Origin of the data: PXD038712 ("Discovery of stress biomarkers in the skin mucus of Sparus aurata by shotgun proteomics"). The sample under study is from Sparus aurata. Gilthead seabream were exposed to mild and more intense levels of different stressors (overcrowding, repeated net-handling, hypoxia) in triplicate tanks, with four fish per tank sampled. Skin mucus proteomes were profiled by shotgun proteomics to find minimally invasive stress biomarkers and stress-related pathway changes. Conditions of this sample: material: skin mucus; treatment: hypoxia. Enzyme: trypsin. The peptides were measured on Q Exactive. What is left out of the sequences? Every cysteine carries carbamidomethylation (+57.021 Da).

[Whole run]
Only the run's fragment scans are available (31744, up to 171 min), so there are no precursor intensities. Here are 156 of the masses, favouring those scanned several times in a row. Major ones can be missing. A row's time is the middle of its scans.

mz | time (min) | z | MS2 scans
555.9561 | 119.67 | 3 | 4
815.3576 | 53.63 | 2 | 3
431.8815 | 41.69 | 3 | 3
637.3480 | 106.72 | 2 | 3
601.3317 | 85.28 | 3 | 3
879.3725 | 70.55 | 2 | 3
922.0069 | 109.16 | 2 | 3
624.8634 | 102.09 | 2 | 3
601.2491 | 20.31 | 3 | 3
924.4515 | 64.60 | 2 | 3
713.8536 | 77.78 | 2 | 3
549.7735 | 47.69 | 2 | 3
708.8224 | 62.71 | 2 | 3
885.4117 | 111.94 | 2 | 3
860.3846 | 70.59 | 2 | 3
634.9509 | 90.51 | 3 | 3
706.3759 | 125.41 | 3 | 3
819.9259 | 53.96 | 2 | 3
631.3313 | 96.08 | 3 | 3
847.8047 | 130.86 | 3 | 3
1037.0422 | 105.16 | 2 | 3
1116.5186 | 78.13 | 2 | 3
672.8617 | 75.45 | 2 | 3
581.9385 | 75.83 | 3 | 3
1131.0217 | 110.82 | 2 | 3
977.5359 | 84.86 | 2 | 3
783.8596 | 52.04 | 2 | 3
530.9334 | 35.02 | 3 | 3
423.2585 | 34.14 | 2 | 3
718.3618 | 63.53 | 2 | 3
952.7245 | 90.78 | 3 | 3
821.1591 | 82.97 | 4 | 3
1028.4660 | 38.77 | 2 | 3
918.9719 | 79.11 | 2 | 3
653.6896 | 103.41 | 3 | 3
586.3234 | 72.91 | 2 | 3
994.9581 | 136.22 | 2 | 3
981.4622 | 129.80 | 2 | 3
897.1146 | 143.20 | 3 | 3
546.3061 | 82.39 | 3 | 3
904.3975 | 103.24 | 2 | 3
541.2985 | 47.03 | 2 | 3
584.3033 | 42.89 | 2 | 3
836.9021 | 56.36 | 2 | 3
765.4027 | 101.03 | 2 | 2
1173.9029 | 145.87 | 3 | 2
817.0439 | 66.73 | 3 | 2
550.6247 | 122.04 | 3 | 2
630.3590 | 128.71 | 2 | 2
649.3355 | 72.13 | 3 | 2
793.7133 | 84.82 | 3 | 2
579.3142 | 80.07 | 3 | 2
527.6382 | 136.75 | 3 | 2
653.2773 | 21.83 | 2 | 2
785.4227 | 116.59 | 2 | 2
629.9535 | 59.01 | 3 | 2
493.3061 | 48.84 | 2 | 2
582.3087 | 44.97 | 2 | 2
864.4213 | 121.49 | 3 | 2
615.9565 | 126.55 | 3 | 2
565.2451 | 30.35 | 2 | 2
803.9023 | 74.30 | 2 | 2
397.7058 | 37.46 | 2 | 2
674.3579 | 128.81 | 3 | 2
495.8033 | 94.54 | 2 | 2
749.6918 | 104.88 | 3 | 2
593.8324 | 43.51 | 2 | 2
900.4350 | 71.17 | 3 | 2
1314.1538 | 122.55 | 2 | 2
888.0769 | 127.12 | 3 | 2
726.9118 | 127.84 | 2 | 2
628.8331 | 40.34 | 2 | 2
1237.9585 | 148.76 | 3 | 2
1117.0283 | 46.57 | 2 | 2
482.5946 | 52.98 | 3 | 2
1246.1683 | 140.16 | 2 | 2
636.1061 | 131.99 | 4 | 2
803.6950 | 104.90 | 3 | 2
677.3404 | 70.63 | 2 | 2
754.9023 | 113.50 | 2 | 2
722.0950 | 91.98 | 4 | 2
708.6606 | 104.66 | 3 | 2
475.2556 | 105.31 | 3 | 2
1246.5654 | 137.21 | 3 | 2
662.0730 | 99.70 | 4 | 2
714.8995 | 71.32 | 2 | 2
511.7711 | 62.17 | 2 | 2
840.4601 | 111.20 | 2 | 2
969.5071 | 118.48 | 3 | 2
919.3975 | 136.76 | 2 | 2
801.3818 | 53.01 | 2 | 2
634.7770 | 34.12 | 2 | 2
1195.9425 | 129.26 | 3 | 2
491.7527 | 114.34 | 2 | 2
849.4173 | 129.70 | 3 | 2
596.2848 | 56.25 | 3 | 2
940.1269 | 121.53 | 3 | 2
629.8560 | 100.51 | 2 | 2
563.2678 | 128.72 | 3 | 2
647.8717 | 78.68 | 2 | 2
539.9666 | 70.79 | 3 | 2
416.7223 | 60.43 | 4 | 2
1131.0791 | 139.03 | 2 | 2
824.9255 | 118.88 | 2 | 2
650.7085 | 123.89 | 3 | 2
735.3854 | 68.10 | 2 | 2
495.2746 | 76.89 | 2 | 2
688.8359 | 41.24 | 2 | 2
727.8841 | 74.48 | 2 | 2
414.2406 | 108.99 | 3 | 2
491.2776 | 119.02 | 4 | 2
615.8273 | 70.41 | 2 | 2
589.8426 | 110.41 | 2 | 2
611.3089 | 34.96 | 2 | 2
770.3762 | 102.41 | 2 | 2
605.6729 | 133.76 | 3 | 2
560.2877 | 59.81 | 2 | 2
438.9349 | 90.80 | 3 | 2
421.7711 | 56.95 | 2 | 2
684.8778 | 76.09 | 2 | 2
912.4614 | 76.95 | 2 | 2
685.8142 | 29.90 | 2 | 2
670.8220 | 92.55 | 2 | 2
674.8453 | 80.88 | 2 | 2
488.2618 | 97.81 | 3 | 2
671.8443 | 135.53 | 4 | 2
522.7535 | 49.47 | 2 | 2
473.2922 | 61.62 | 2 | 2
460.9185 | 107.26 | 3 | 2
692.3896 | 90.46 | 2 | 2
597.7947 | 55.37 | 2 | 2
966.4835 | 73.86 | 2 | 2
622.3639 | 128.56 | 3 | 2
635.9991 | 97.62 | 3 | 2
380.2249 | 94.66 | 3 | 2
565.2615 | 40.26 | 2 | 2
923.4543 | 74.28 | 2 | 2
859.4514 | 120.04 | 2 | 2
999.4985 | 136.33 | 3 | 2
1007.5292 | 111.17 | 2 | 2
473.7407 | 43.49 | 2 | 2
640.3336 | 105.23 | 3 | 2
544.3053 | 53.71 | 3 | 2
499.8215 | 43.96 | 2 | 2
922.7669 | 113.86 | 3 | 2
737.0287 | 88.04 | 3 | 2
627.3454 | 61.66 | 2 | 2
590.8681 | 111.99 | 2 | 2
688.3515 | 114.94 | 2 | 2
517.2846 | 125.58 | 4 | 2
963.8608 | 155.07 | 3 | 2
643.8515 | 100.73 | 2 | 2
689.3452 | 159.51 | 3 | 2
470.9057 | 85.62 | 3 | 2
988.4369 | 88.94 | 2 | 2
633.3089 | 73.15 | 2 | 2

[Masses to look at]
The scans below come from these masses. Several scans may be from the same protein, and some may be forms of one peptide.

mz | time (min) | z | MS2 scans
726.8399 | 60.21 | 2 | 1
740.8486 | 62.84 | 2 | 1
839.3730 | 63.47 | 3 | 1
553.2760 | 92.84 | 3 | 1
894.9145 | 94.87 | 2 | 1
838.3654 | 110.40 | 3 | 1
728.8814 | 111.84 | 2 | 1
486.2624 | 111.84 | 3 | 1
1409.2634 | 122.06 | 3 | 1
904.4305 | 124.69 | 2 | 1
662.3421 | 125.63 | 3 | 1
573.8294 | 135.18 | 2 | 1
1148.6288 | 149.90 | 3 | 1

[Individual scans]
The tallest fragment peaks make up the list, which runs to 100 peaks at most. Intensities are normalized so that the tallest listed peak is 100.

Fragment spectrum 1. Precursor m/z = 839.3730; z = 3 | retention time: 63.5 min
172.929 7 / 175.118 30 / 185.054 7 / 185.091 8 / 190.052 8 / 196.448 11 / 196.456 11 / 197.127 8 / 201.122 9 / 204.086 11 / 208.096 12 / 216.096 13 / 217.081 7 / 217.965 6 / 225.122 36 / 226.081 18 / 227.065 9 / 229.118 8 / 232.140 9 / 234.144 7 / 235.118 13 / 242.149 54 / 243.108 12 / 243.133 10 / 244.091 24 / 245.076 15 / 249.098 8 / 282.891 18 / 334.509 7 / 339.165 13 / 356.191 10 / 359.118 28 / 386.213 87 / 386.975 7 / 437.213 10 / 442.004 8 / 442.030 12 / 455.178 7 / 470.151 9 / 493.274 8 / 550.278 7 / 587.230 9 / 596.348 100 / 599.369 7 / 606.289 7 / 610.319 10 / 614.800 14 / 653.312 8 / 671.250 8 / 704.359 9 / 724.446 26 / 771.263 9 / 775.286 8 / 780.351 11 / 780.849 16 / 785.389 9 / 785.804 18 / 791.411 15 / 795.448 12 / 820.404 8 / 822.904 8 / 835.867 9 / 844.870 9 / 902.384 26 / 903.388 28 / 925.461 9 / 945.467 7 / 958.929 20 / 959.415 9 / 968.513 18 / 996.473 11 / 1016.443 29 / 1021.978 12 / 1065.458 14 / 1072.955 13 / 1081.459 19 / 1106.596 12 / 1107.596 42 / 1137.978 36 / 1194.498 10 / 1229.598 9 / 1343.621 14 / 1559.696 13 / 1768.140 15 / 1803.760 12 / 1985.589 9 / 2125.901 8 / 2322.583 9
Peak identities: 175.118 [y1] | 201.122 [int. DL-28] | 216.096 [int. NE-28] | 217.081 [int. ES] | 225.122 [b2-17] | 226.081 [int. NE-18] | 227.065 [int. ED-18] | 229.118 [int. DL] | 242.149 [b2] | 243.108 [int. QN] | 244.091 [int. NE] | 245.076 [int. ED] | 339.165 [b3-17] | 356.191 [b3] | 359.118 [int. NED] | 386.213 [y3] | 550.278 [y9(2+)] | 596.348 [y5] | 606.289 [y10-17(2+)] | 614.800 [y10(2+)] | 724.446 [y6] | 780.351 [y13(2+)] | 780.849 [y13(2+)+i] | 835.867 [y14-18(2+)] | 844.870 [y14(2+)] | 902.384 [y15(2+)] | 958.929 [y16(2+)] | 968.513 [y8] | 1016.443 [y17(2+)] | 1137.978 [y19(2+)] | 1343.621 [y11] | 1559.696 [y13] | 1803.760 [y15]
Best hit: LQNEDLDESEDEMEDKPIPNR - 0.99
Protein: ArfGAP with SH3 domain, ankyrin repeat and PH domain 2b (asap2b, A0A671VZ50)

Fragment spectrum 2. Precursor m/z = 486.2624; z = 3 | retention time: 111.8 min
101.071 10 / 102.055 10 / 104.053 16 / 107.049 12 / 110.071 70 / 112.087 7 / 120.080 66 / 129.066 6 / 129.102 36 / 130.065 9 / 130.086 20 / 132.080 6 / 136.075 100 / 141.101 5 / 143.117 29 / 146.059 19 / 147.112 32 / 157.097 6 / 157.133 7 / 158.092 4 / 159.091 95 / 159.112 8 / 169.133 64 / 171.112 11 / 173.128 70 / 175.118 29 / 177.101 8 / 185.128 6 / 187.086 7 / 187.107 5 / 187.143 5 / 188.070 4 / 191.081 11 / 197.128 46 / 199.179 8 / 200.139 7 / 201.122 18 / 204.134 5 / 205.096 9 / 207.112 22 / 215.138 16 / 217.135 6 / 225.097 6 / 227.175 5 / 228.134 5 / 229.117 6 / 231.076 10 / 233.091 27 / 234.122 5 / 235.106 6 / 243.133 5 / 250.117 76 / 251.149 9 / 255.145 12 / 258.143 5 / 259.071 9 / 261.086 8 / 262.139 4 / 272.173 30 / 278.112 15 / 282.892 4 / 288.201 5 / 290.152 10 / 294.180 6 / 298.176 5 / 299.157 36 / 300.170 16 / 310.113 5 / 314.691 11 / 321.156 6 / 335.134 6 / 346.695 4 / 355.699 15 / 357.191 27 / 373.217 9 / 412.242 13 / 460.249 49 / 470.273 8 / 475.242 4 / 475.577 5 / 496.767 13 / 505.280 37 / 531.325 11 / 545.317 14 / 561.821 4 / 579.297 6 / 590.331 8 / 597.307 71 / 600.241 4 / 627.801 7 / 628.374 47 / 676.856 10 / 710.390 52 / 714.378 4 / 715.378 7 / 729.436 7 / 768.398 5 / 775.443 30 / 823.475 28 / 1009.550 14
Peak identities: 110.071 [immonium H] | 112.087 [immonium R-17] | 136.075 [immonium Y] | 143.117 [int. GI-28] | 158.092 [y1-17] | 159.091 [immonium W] | 171.112 [int. GI] | 175.118 [y1] | 199.179 [int. LL-28] | 225.097 [int. HS] | 227.175 [int. LL] | 250.117 [a2] | 251.149 [int. LH] | 255.145 [y2-17] | 261.086 [b2-17] | 272.173 [y2] | 278.112 [b2] | 290.152 [y5-18(2+)] | 299.157 [y5(2+)] | 300.170 [int. IW] | 335.134 [b3] | 346.695 [y6-18(2+)] | 355.699 [y6(2+)] | 357.191 [int. GIW] | 373.217 [y3] | 412.242 [y7(2+)] | 460.249 [y4] | 470.273 [int. GIWL] | 496.767 [y8-17(2+)] | 505.280 [y8(2+)] | 561.821 [y9(2+)] | 579.297 [y5-18] | 590.331 [y10(2+)] | 597.307 [y5] | 710.390 [y6] | 823.475 [y7] | 1009.550 [y8]
Best hit: NYGIWLLHSTPR - 0.99
Protein: Deoxyribonuclease-2-alpha (LOC115590480, A0A671VJW3)

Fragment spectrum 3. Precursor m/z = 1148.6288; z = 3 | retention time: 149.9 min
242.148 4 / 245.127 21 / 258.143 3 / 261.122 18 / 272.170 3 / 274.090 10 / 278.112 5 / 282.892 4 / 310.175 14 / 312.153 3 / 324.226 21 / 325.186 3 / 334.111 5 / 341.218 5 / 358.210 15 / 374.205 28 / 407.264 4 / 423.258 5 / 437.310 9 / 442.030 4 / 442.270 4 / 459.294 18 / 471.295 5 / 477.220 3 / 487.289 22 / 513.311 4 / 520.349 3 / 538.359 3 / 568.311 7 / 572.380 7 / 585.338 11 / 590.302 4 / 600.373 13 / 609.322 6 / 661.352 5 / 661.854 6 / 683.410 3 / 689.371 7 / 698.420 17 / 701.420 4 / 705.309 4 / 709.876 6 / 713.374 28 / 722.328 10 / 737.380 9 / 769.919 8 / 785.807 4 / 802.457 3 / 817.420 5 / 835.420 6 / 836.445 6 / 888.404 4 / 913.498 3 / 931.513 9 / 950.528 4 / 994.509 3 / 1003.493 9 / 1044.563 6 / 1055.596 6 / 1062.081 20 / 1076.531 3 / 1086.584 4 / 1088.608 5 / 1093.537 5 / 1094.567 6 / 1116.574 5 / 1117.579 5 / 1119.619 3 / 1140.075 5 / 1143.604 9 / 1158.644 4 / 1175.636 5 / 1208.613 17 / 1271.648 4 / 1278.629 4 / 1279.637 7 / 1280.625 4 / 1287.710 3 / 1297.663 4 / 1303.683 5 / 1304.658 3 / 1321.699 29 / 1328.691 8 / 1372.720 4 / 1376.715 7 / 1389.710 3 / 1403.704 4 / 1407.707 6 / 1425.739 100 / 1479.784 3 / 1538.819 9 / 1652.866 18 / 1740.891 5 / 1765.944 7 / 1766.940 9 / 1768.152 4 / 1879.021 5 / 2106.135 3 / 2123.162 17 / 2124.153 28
Peak identities: 245.127 [int. PF] | 261.122 [b2] | 278.112 [int. YN] | 310.175 [y2] | 324.226 [int. PLI] | 325.186 [int. NIP] | 341.218 [int. LLN] | 358.210 [int. IPF] | 374.205 [b3] | 423.258 [y3] | 437.310 [int. PLII] | 459.294 [a4] | 471.295 [int. IPFL] | 477.220 [int. PGQGH] | 487.289 [b4] | 538.359 [int. PLIIT] | 572.380 [a5] | 585.338 [int. PFLLN] | 590.302 [int. PGQGHL] | 600.373 [b5] | 609.322 [y5] | 683.410 [b6-18] | 698.420 [int. PFLLNL] | 701.420 [b6] | 713.374 [y13(2+)] | 737.380 [y6] | 769.919 [y14(2+)] | 836.445 [y7] | 913.498 [b8-18] | 931.513 [b8] | 1062.081 [y19(2+)] | 1086.584 [y9] | 1094.567 [b9] | 1143.604 [y10] | 1175.636 [y21(2+)] | 1208.613 [b10] | 1303.683 [b11-18] | 1304.658 [b11-17] | 1321.699 [b11] | 1328.691 [y12] | 1425.739 [y13] | 1538.819 [y14] | 1652.866 [y15] | 1765.944 [y16] | 1766.940 [y16+i] | 1879.021 [y17] | 2106.135 [y19-17] | 2123.162 [y19] | 2124.153 [y19+i]
Best hit: YPLIITTEYNIPFLLNLPGQGHLVQGEIYK - 0.95; or PYLIITTEYNIPFLLNLPGQGHLVQGEIYK - 0.05
Protein: Gamma-glutamylaminecyclotransferase (GGACT, A0A671XSA7)

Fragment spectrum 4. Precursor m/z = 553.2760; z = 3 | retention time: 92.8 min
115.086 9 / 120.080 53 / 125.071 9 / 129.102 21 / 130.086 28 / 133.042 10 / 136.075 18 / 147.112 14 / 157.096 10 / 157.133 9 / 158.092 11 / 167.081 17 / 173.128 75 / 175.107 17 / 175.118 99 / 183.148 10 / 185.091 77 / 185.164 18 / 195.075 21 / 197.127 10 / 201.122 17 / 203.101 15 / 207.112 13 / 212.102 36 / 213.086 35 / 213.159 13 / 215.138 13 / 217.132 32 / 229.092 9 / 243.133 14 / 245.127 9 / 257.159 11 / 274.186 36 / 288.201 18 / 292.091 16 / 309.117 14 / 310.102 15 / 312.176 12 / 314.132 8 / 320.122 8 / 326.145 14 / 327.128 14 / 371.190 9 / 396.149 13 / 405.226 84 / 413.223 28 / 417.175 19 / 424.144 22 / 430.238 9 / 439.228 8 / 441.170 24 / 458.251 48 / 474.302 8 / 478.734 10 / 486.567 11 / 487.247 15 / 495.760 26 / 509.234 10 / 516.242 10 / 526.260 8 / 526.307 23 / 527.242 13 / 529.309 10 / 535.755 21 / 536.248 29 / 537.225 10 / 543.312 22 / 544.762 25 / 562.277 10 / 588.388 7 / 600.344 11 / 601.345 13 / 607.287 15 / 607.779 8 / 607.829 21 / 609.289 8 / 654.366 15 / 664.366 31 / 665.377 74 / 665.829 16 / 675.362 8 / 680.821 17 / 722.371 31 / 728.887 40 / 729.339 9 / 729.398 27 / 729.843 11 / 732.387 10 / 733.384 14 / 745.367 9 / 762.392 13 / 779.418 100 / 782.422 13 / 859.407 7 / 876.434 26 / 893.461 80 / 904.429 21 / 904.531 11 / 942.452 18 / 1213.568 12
Peak identities: 120.080 [immonium F] | 133.042 [immonium C(cam)] | 158.092 [y1-17] | 173.128 [a2] | 175.118 [y1] | 201.122 [b2] | 312.176 [y2] | 413.223 [y3] | 486.567 [y12(3+)] | 526.307 [y4] | 607.287 [y10(2+)] | 654.366 [y5] | 680.821 [y11(2+)] | 782.422 [y6] | 942.452 [y7] | 1213.568 [y10]
Best hit: SLPFGDVCQQLTHR - 0.99
Protein: X-ray repair cross-complementing protein 5 (XRCC5, A0A671Z2U8)

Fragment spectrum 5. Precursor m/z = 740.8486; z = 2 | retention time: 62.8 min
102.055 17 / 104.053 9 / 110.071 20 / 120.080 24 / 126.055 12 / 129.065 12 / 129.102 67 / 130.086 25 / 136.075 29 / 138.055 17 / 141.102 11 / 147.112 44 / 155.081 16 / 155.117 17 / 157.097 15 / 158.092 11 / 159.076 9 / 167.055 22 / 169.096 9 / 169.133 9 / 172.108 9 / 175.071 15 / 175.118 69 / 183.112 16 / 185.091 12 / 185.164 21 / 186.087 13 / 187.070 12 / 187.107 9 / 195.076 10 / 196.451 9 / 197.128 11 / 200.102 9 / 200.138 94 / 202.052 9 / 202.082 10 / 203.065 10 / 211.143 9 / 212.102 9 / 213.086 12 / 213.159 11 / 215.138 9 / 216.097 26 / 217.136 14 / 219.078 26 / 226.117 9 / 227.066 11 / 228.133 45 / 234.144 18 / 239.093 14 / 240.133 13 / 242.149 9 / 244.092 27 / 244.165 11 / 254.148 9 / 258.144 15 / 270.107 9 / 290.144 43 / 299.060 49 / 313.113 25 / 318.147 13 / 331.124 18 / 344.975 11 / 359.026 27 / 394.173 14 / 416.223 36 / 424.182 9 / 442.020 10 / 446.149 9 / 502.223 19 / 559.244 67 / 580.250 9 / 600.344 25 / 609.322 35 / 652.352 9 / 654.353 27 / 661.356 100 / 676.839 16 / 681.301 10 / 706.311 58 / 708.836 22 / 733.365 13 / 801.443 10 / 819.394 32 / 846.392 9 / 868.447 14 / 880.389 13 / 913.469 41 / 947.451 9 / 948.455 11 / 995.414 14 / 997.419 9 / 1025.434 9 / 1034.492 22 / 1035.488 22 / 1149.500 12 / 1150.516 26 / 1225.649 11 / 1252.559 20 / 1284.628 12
Peak identities: 129.102 [y1-18] | 130.086 [y1-17] | 147.112 [y1] | 200.138 [a2] | 228.133 [b2] | 234.144 [y2] | 394.173 [y3] | 580.250 [y4] | 681.301 [y5] | 880.389 [y7] | 995.414 [y8] | 1252.559 [y11]
Best hit: NIGTVDAQTWCSK selected as M+1 - 0.95
Protein: Deoxyribonuclease-2-alpha (LOC115590480, A0A671VJW3)

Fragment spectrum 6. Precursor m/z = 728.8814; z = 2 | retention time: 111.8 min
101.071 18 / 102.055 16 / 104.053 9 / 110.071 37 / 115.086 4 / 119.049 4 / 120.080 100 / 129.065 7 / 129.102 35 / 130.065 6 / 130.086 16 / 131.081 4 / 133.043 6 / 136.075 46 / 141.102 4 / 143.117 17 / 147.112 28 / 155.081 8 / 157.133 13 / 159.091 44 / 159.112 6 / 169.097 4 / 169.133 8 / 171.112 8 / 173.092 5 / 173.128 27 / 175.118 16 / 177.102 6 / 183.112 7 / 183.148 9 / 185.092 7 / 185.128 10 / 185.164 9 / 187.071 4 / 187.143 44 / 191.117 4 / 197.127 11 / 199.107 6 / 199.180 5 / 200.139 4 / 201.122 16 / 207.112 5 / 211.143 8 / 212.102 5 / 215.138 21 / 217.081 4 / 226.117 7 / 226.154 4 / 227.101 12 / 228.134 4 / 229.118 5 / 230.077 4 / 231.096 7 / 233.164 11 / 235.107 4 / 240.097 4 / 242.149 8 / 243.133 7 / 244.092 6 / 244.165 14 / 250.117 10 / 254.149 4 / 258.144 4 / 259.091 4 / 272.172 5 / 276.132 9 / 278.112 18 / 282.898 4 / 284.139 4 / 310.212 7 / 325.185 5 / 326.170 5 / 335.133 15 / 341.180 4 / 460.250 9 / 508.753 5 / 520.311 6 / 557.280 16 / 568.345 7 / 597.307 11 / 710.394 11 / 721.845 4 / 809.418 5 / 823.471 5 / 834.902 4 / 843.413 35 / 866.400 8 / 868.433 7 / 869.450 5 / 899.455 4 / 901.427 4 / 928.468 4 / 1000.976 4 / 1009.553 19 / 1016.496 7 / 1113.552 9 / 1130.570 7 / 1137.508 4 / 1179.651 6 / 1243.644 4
The same neutral mass as scan 2, in a different charge state and at about the same time. The peaks in common include scan 2's b3, y1, y2, y4, y5, y6, y7 and y8.
Peak identities: 110.071 [immonium H] | 136.075 [immonium Y] | 159.091 [immonium W] | 175.118 [y1] | 250.117 [a2] | 272.172 [y2] | 278.112 [b2] | 335.133 [b3] | 460.250 [y4] | 597.307 [y5] | 710.394 [y6] | 823.471 [y7] | 1009.553 [y8] | 1179.651 [y10]
Best hit: NYGIWLLHSTPR - 0.90
Protein: Deoxyribonuclease-2-alpha (LOC115590480, A0A671VJW3)

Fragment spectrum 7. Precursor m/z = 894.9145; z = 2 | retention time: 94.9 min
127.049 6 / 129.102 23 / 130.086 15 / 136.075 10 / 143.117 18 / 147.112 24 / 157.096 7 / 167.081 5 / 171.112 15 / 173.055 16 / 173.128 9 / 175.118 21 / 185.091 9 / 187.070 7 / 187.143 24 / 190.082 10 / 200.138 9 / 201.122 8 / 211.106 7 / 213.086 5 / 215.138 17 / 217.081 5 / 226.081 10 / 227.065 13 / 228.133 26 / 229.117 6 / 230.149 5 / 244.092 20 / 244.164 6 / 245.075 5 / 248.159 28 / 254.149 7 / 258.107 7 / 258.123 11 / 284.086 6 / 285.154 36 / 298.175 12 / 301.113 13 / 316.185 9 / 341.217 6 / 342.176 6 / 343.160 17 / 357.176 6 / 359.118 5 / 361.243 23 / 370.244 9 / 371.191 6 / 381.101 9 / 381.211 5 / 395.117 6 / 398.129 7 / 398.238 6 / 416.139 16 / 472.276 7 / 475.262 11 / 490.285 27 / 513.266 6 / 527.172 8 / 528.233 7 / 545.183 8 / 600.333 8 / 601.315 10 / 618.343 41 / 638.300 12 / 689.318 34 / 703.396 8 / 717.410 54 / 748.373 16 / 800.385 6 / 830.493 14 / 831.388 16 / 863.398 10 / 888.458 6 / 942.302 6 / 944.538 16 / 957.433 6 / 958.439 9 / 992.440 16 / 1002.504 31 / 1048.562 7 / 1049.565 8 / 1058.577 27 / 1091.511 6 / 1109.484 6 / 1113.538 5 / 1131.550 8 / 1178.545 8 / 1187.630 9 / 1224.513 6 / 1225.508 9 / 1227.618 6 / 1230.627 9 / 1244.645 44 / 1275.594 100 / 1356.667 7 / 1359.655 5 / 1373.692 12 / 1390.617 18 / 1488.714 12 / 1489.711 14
Peak identities: 129.102 [y1-18] | 130.086 [y1-17] | 147.112 [y1] | 173.055 [b2] | 230.149 [y2-18] | 248.159 [y2] | 284.086 [b3-17] | 301.113 [b3] | 341.217 [int. IVQ] | 342.176 [int. NNI] | 357.176 [int. VQE] | 359.118 [int. DQD] | 361.243 [y3] | 371.191 [int. QEL] | 398.129 [b4-18] | 416.139 [b4] | 472.276 [y4-18] | 490.285 [y4] | 527.172 [b5-18] | 545.183 [b5] | 600.333 [y5-18] | 601.315 [y5-17] | 618.343 [y5] | 717.410 [y6] | 830.493 [y7] | 942.302 [b9-17] | 944.538 [y8] | 1058.577 [y9] | 1187.630 [y10] | 1227.618 [y11-17] | 1244.645 [y11] | 1356.667 [y12-17] | 1373.692 [y12] | 1488.714 [y13] | 1489.711 [y13+i]
Best hit: GDQDEGENNIVQELTK - 0.99
Protein: ArfGAP with SH3 domain, ankyrin repeat and PH domain 2b (asap2b, A0A671VZ50)
Another precursor seems to contribute: VGETFHASQPSLTVDGFTDPSNSER (3+, m/z 893.42): 157.096 [b2] | 175.118 [y1] | 689.318 [y6] | 957.433 [b9] | 1109.484 [y10] | 1224.513 [y11]

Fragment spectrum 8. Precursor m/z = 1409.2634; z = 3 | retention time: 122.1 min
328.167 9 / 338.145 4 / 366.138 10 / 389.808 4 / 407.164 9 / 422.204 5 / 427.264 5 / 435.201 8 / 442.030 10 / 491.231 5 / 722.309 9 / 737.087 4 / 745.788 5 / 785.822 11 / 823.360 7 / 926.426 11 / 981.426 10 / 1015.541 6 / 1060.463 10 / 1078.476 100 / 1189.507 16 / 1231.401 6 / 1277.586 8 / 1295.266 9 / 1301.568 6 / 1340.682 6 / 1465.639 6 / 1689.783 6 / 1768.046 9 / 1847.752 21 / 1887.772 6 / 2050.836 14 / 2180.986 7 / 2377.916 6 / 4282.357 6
Peak identities: none
Best hit: not identified

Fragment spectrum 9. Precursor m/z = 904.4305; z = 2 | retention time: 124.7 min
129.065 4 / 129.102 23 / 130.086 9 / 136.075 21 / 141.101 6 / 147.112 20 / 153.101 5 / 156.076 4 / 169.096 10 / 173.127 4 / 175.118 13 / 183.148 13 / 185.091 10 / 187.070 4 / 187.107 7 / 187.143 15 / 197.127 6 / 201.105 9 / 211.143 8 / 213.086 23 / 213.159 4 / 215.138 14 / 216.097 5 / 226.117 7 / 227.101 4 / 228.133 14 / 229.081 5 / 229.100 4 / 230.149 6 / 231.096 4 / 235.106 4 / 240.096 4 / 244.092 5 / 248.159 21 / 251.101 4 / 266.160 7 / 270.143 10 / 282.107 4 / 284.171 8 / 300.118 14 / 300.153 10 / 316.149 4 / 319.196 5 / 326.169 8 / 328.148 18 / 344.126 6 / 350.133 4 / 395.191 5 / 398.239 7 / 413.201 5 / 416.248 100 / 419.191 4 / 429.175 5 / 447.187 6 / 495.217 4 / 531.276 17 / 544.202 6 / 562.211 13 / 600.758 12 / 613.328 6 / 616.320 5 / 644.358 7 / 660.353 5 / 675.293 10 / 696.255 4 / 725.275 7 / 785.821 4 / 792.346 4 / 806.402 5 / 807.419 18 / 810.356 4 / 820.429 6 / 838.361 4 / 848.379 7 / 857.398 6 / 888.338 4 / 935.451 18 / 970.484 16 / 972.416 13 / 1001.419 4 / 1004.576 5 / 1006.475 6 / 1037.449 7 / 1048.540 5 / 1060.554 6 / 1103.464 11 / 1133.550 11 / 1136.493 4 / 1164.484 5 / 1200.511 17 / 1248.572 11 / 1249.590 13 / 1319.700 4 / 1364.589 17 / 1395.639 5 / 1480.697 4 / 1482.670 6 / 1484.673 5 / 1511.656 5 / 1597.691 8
Peak identities: 129.102 [y1-18] | 130.086 [y1-17] | 136.075 [immonium Y] | 147.112 [y1] | 183.148 [a2] | 211.143 [b2] | 230.149 [y2-18] | 248.159 [y2] | 270.143 [int. PAT] | 282.107 [int. PDS-18] | 300.118 [int. PDS] | 319.196 [y3] | 326.169 [b3] | 350.133 [int. DSF] | 395.191 [b4-18] | 398.239 [y4-18] | 413.201 [b4] | 416.248 [y4] | 447.187 [int. PDSF] | 531.276 [y5] | 562.211 [int. PDSFD] | 644.358 [y6] | 675.293 [b6] | 725.275 [int. PDSFDY] | 807.419 [y7] | 838.361 [b7] | 970.484 [y8] | 1001.419 [b8] | 1133.550 [y9] | 1136.493 [a9] | 1164.484 [b9] | 1248.572 [y10] | 1395.639 [y11] | 1482.670 [y12] | 1597.691 [y13]
Best hit: LPDSFDYYYIDPATK - 0.90
Protein: Deoxyribonuclease-2-alpha (LOC115590480, A0A671VJW3)

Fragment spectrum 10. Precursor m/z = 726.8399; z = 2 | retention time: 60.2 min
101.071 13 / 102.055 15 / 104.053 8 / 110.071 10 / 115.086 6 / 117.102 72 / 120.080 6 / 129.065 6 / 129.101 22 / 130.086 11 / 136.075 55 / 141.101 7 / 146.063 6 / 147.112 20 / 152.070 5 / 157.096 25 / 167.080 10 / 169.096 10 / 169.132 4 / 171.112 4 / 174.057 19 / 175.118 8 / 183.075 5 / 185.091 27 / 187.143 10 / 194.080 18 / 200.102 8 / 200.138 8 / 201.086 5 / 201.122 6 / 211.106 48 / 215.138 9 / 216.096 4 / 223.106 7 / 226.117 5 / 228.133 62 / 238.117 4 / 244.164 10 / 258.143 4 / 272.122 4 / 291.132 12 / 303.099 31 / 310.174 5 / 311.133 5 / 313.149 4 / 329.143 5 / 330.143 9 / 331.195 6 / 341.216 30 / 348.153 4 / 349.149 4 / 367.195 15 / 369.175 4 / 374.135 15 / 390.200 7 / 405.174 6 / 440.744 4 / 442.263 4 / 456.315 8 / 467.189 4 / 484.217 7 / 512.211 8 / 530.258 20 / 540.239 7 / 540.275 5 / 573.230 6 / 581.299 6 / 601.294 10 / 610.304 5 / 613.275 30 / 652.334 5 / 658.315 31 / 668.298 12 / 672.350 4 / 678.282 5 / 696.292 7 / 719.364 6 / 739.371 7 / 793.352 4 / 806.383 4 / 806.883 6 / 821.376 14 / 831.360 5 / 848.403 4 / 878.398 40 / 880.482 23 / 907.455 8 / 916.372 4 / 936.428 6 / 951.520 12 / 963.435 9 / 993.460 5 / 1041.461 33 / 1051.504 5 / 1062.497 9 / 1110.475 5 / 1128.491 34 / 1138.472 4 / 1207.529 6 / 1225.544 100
Peak identities: 101.071 [immonium Q] | 129.065 [int. GA] | 129.101 [y1-18] | 130.086 [y1-17] | 136.075 [immonium Y] | 147.112 [y1] | 157.096 [int. PS-28] | 167.080 [int. PS-18] | 185.091 [int. PS] | 200.138 [a2] | 211.106 [b2-17] | 226.117 [int. QP] | 228.133 [b2] | 310.174 [y2] | 313.149 [int. QPS] | 330.143 [int. PSY-18] | 348.153 [int. PSY] | 349.149 [int. GYGA] | 367.195 [y3] | 405.174 [int. PSYG] | 530.258 [y4] | 601.294 [y5] | 613.275 [y11(2+)] | 658.315 [y6] | 668.298 [y12-18(2+)] | 821.376 [y7] | 878.398 [y8] | 1041.461 [y9] | 1110.475 [y10-18] | 1128.491 [y10] | 1207.529 [y11-18] | 1225.544 [y11]
Best hit: VQPSYGYGAYGYK - 0.75

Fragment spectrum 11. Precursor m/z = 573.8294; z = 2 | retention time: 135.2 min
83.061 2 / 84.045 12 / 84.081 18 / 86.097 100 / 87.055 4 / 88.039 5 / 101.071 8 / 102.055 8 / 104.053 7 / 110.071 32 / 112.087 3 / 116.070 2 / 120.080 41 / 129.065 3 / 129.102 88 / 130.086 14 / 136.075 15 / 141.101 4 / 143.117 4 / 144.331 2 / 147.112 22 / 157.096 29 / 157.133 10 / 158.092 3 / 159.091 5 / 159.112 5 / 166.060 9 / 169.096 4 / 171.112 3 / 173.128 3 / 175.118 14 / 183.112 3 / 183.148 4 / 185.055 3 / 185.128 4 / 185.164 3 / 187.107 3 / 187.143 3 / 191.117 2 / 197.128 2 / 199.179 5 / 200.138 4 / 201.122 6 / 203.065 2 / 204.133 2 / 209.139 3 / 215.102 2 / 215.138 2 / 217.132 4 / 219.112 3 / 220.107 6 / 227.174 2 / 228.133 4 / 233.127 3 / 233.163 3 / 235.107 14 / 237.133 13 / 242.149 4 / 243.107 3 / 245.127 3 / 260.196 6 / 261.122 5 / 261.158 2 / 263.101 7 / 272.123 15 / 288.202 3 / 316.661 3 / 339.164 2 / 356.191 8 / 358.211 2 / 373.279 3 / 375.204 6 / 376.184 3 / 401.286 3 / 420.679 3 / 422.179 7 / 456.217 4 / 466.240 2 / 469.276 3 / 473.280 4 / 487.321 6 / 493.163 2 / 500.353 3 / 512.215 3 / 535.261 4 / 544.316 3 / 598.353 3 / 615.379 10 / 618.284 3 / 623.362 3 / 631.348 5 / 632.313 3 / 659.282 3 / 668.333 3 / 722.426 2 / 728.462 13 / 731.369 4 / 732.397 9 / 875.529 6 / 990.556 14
Peak identities: 84.045 [immonium Q-17] | 84.081 [immonium K-17] | 86.097 [immonium L/I] | 87.055 [immonium N] | 88.039 [immonium D] | 101.071 [immonium Q] | 120.080 [immonium F] | 129.102 [a2] | 130.086 [y1-17] | 147.112 [y1] | 157.096 [b2] | 187.107 [int. VD-28] | 199.179 [int. LI-28] | 200.138 [int. NL-28] | 215.102 [int. VD] | 227.174 [int. LI] | 228.133 [int. NL] | 233.163 [int. FL-28] | 235.107 [int. DF-28] | 242.149 [int. LQ] | 243.107 [int. QN] | 260.196 [y2] | 261.158 [int. FL] | 263.101 [int. DF] | 272.123 [b3] | 356.191 [int. LQN] | 373.279 [y3] | 376.184 [int. DFL] | 469.276 [int. LQNL] | 487.321 [y4] | 598.353 [y5-17] | 615.379 [y5] | 728.462 [y6] | 875.529 [y7] | 990.556 [y8]
Best hit: GVDFLQNLIK - 0.99
Protein: ArfGAP with SH3 domain, ankyrin repeat and PH domain 2b (asap2b, A0A671VZ50)

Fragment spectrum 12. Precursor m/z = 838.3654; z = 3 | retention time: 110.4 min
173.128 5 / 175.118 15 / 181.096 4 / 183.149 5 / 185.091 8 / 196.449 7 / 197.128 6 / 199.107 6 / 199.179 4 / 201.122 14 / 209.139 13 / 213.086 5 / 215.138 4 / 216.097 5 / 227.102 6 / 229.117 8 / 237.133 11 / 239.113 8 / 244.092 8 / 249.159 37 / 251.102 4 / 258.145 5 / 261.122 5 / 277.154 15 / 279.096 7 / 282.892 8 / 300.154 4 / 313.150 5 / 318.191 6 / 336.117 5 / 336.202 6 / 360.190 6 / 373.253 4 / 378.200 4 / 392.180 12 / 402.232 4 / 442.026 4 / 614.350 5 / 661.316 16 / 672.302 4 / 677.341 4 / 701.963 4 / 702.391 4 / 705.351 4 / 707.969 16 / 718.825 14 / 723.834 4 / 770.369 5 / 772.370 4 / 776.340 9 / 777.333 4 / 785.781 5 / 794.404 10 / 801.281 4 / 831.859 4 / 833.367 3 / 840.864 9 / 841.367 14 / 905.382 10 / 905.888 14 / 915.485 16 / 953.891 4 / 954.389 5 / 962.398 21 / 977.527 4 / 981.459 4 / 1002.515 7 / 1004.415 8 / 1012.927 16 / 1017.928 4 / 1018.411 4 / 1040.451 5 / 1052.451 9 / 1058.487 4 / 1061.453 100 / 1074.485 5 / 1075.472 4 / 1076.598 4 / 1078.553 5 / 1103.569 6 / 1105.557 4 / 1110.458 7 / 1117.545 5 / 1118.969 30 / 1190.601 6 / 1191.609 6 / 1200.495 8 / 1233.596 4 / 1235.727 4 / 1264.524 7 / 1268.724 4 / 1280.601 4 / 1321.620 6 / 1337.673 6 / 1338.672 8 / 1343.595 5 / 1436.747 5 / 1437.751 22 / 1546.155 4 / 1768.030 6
Peak identities: 175.118 [y1] | 181.096 [int. PT-18] | 185.091 [int. DP-28] | 199.107 [int. PT] | 201.122 [int. VE-28] | 213.086 [int. DP] | 216.097 [int. TN] | 229.117 [int. VE] | 244.092 [int. NE] | 249.159 [a2] | 251.102 [int. YD-28] | 277.154 [b2] | 279.096 [int. YD] | 313.150 [int. PTN] | 392.180 [b3] | 661.316 [y10(2+)] | 702.391 [y5] | 707.969 [y17(3+)] | 718.825 [y11(2+)] | 776.340 [y12(2+)] | 831.859 [y13-18(2+)] | 833.367 [b7] | 840.864 [y13(2+)] | 841.367 [y13(2+)+i] | 905.382 [y14(2+)] | 905.888 [y14(2+)+i] | 953.891 [y15-17(2+)] | 954.389 [y15-17(2+)+i] | 962.398 [b8] | 1004.415 [y16-17(2+)] | 1012.927 [y16(2+)] | 1052.451 [y17-18(2+)] | 1061.453 [y17(2+)] | 1074.485 [y8-17] | 1110.458 [y18-17(2+)] | 1118.969 [y18(2+)] | 1200.495 [y19(2+)] | 1321.620 [y10]
Best hit: IYDPTNEEDDMVEMEEERLR - 0.99
Protein: Nucleobindin 2a (NUCB2, A0A671UIA1)

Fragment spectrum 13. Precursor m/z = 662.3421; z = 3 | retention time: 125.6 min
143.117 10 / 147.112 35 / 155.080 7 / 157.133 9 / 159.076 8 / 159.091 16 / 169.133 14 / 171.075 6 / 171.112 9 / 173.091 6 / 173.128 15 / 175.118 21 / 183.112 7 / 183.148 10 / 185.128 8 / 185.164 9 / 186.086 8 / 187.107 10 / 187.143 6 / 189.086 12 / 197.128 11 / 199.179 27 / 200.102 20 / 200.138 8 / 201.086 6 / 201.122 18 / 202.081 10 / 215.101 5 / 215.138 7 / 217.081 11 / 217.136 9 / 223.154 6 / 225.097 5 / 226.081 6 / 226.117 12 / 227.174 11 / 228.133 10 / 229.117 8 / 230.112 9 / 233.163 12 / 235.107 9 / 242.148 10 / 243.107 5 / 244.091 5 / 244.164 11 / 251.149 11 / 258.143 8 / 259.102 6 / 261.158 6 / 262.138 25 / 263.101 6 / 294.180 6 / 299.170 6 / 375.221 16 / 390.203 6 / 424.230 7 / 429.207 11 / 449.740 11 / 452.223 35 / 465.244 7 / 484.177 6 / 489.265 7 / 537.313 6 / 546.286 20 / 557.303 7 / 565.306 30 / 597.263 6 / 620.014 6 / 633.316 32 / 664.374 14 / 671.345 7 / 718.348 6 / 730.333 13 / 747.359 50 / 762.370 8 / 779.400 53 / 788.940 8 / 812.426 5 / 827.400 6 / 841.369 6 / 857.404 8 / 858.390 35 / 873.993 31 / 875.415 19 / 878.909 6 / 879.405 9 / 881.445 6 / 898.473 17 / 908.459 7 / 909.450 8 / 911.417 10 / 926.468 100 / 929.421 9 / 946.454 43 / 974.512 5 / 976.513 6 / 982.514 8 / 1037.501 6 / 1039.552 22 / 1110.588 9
Peak identities: 147.112 [y1] | 157.133 [int. LA-28] | 173.128 [int. SL-28] | 183.112 [int. SL-18] | 185.128 [int. LA] | 187.107 [int. VD-28] | 200.102 [int. AQ] | 200.138 [int. NL-28] | 201.122 [int. SL] | 202.081 [b2] | 215.101 [int. VD] | 223.154 [int. LH-28] | 228.133 [int. NL] | 229.117 [int. LD] | 233.163 [int. FL-28] | 235.107 [int. DF-28] | 243.107 [int. QN] | 251.149 [int. LH] | 259.102 [int. NSG] | 261.158 [int. FL] | 262.138 [y2] | 263.101 [int. DF] | 375.221 [y3] | 390.203 [b7(2+)] | 424.230 [a4] | 429.207 [y8-18(2+)] | 452.223 [b4] | 465.244 [int. HIVD] | 489.265 [y4] | 537.313 [a5] | 546.286 [y5] | 565.306 [b5] | 633.316 [y6] | 664.374 [b6] | 730.333 [y7-17] | 747.359 [y7] | 762.370 [b7-17] | 779.400 [b7] | 857.404 [y8-18] | 858.390 [y8-17] | 875.415 [y8] | 898.473 [a8] | 908.459 [b8-18] | 909.450 [b8-17] | 926.468 [b8] | 929.421 [y9-17] | 946.454 [y9] | 1039.552 [b9] | 1110.588 [b10]
Best hit: NSLHIVDFLAQNSGNLDK - 0.99
Protein: ArfGAP with SH3 domain, ankyrin repeat and PH domain 2b (asap2b, A0A671VZ50)

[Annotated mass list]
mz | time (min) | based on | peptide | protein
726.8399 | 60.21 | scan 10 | VQPSYGYGAYGYK (uncertain) | -
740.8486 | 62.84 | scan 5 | NIGTVDAQTWCSK selected as M+1 | Deoxyribonuclease-2-alpha (A0A671VJW3)
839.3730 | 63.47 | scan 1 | LQNEDLDESEDEMEDKPIPNR | asap2b
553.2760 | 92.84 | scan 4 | SLPFGDVCQQLTHR | XRCC5
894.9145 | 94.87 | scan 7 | GDQDEGENNIVQELTK | asap2b
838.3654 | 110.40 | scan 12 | IYDPTNEEDDMVEMEEERLR | NUCB2
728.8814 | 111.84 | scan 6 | NYGIWLLHSTPR | Deoxyribonuclease-2-alpha (A0A671VJW3)
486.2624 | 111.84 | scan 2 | NYGIWLLHSTPR | Deoxyribonuclease-2-alpha (A0A671VJW3)
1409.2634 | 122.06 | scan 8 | unknown | -
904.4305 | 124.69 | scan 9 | LPDSFDYYYIDPATK | Deoxyribonuclease-2-alpha (A0A671VJW3)
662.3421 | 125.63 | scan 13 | NSLHIVDFLAQNSGNLDK | asap2b
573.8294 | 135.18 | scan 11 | GVDFLQNLIK | asap2b
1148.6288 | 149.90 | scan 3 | YPLIITTEYNIPFLLNLPGQGHLVQGEIYK | GGACT

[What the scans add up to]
- Scans 1, 7, 11 and 13: 4 peptides of ArfGAP with SH3 domain, ankyrin repeat and PH domain 2b (asap2b, A0A671VZ50). These scans cover residues 213-222, 406-421, 599-616 and 693-713 of its 1019 residues.
- Scans 2, 5, 6 and 9: 3 peptides of Deoxyribonuclease-2-alpha (LOC115590480, A0A671VJW3). These scans cover residues 48-62, 127-138 and 245-257 of its 342 residues.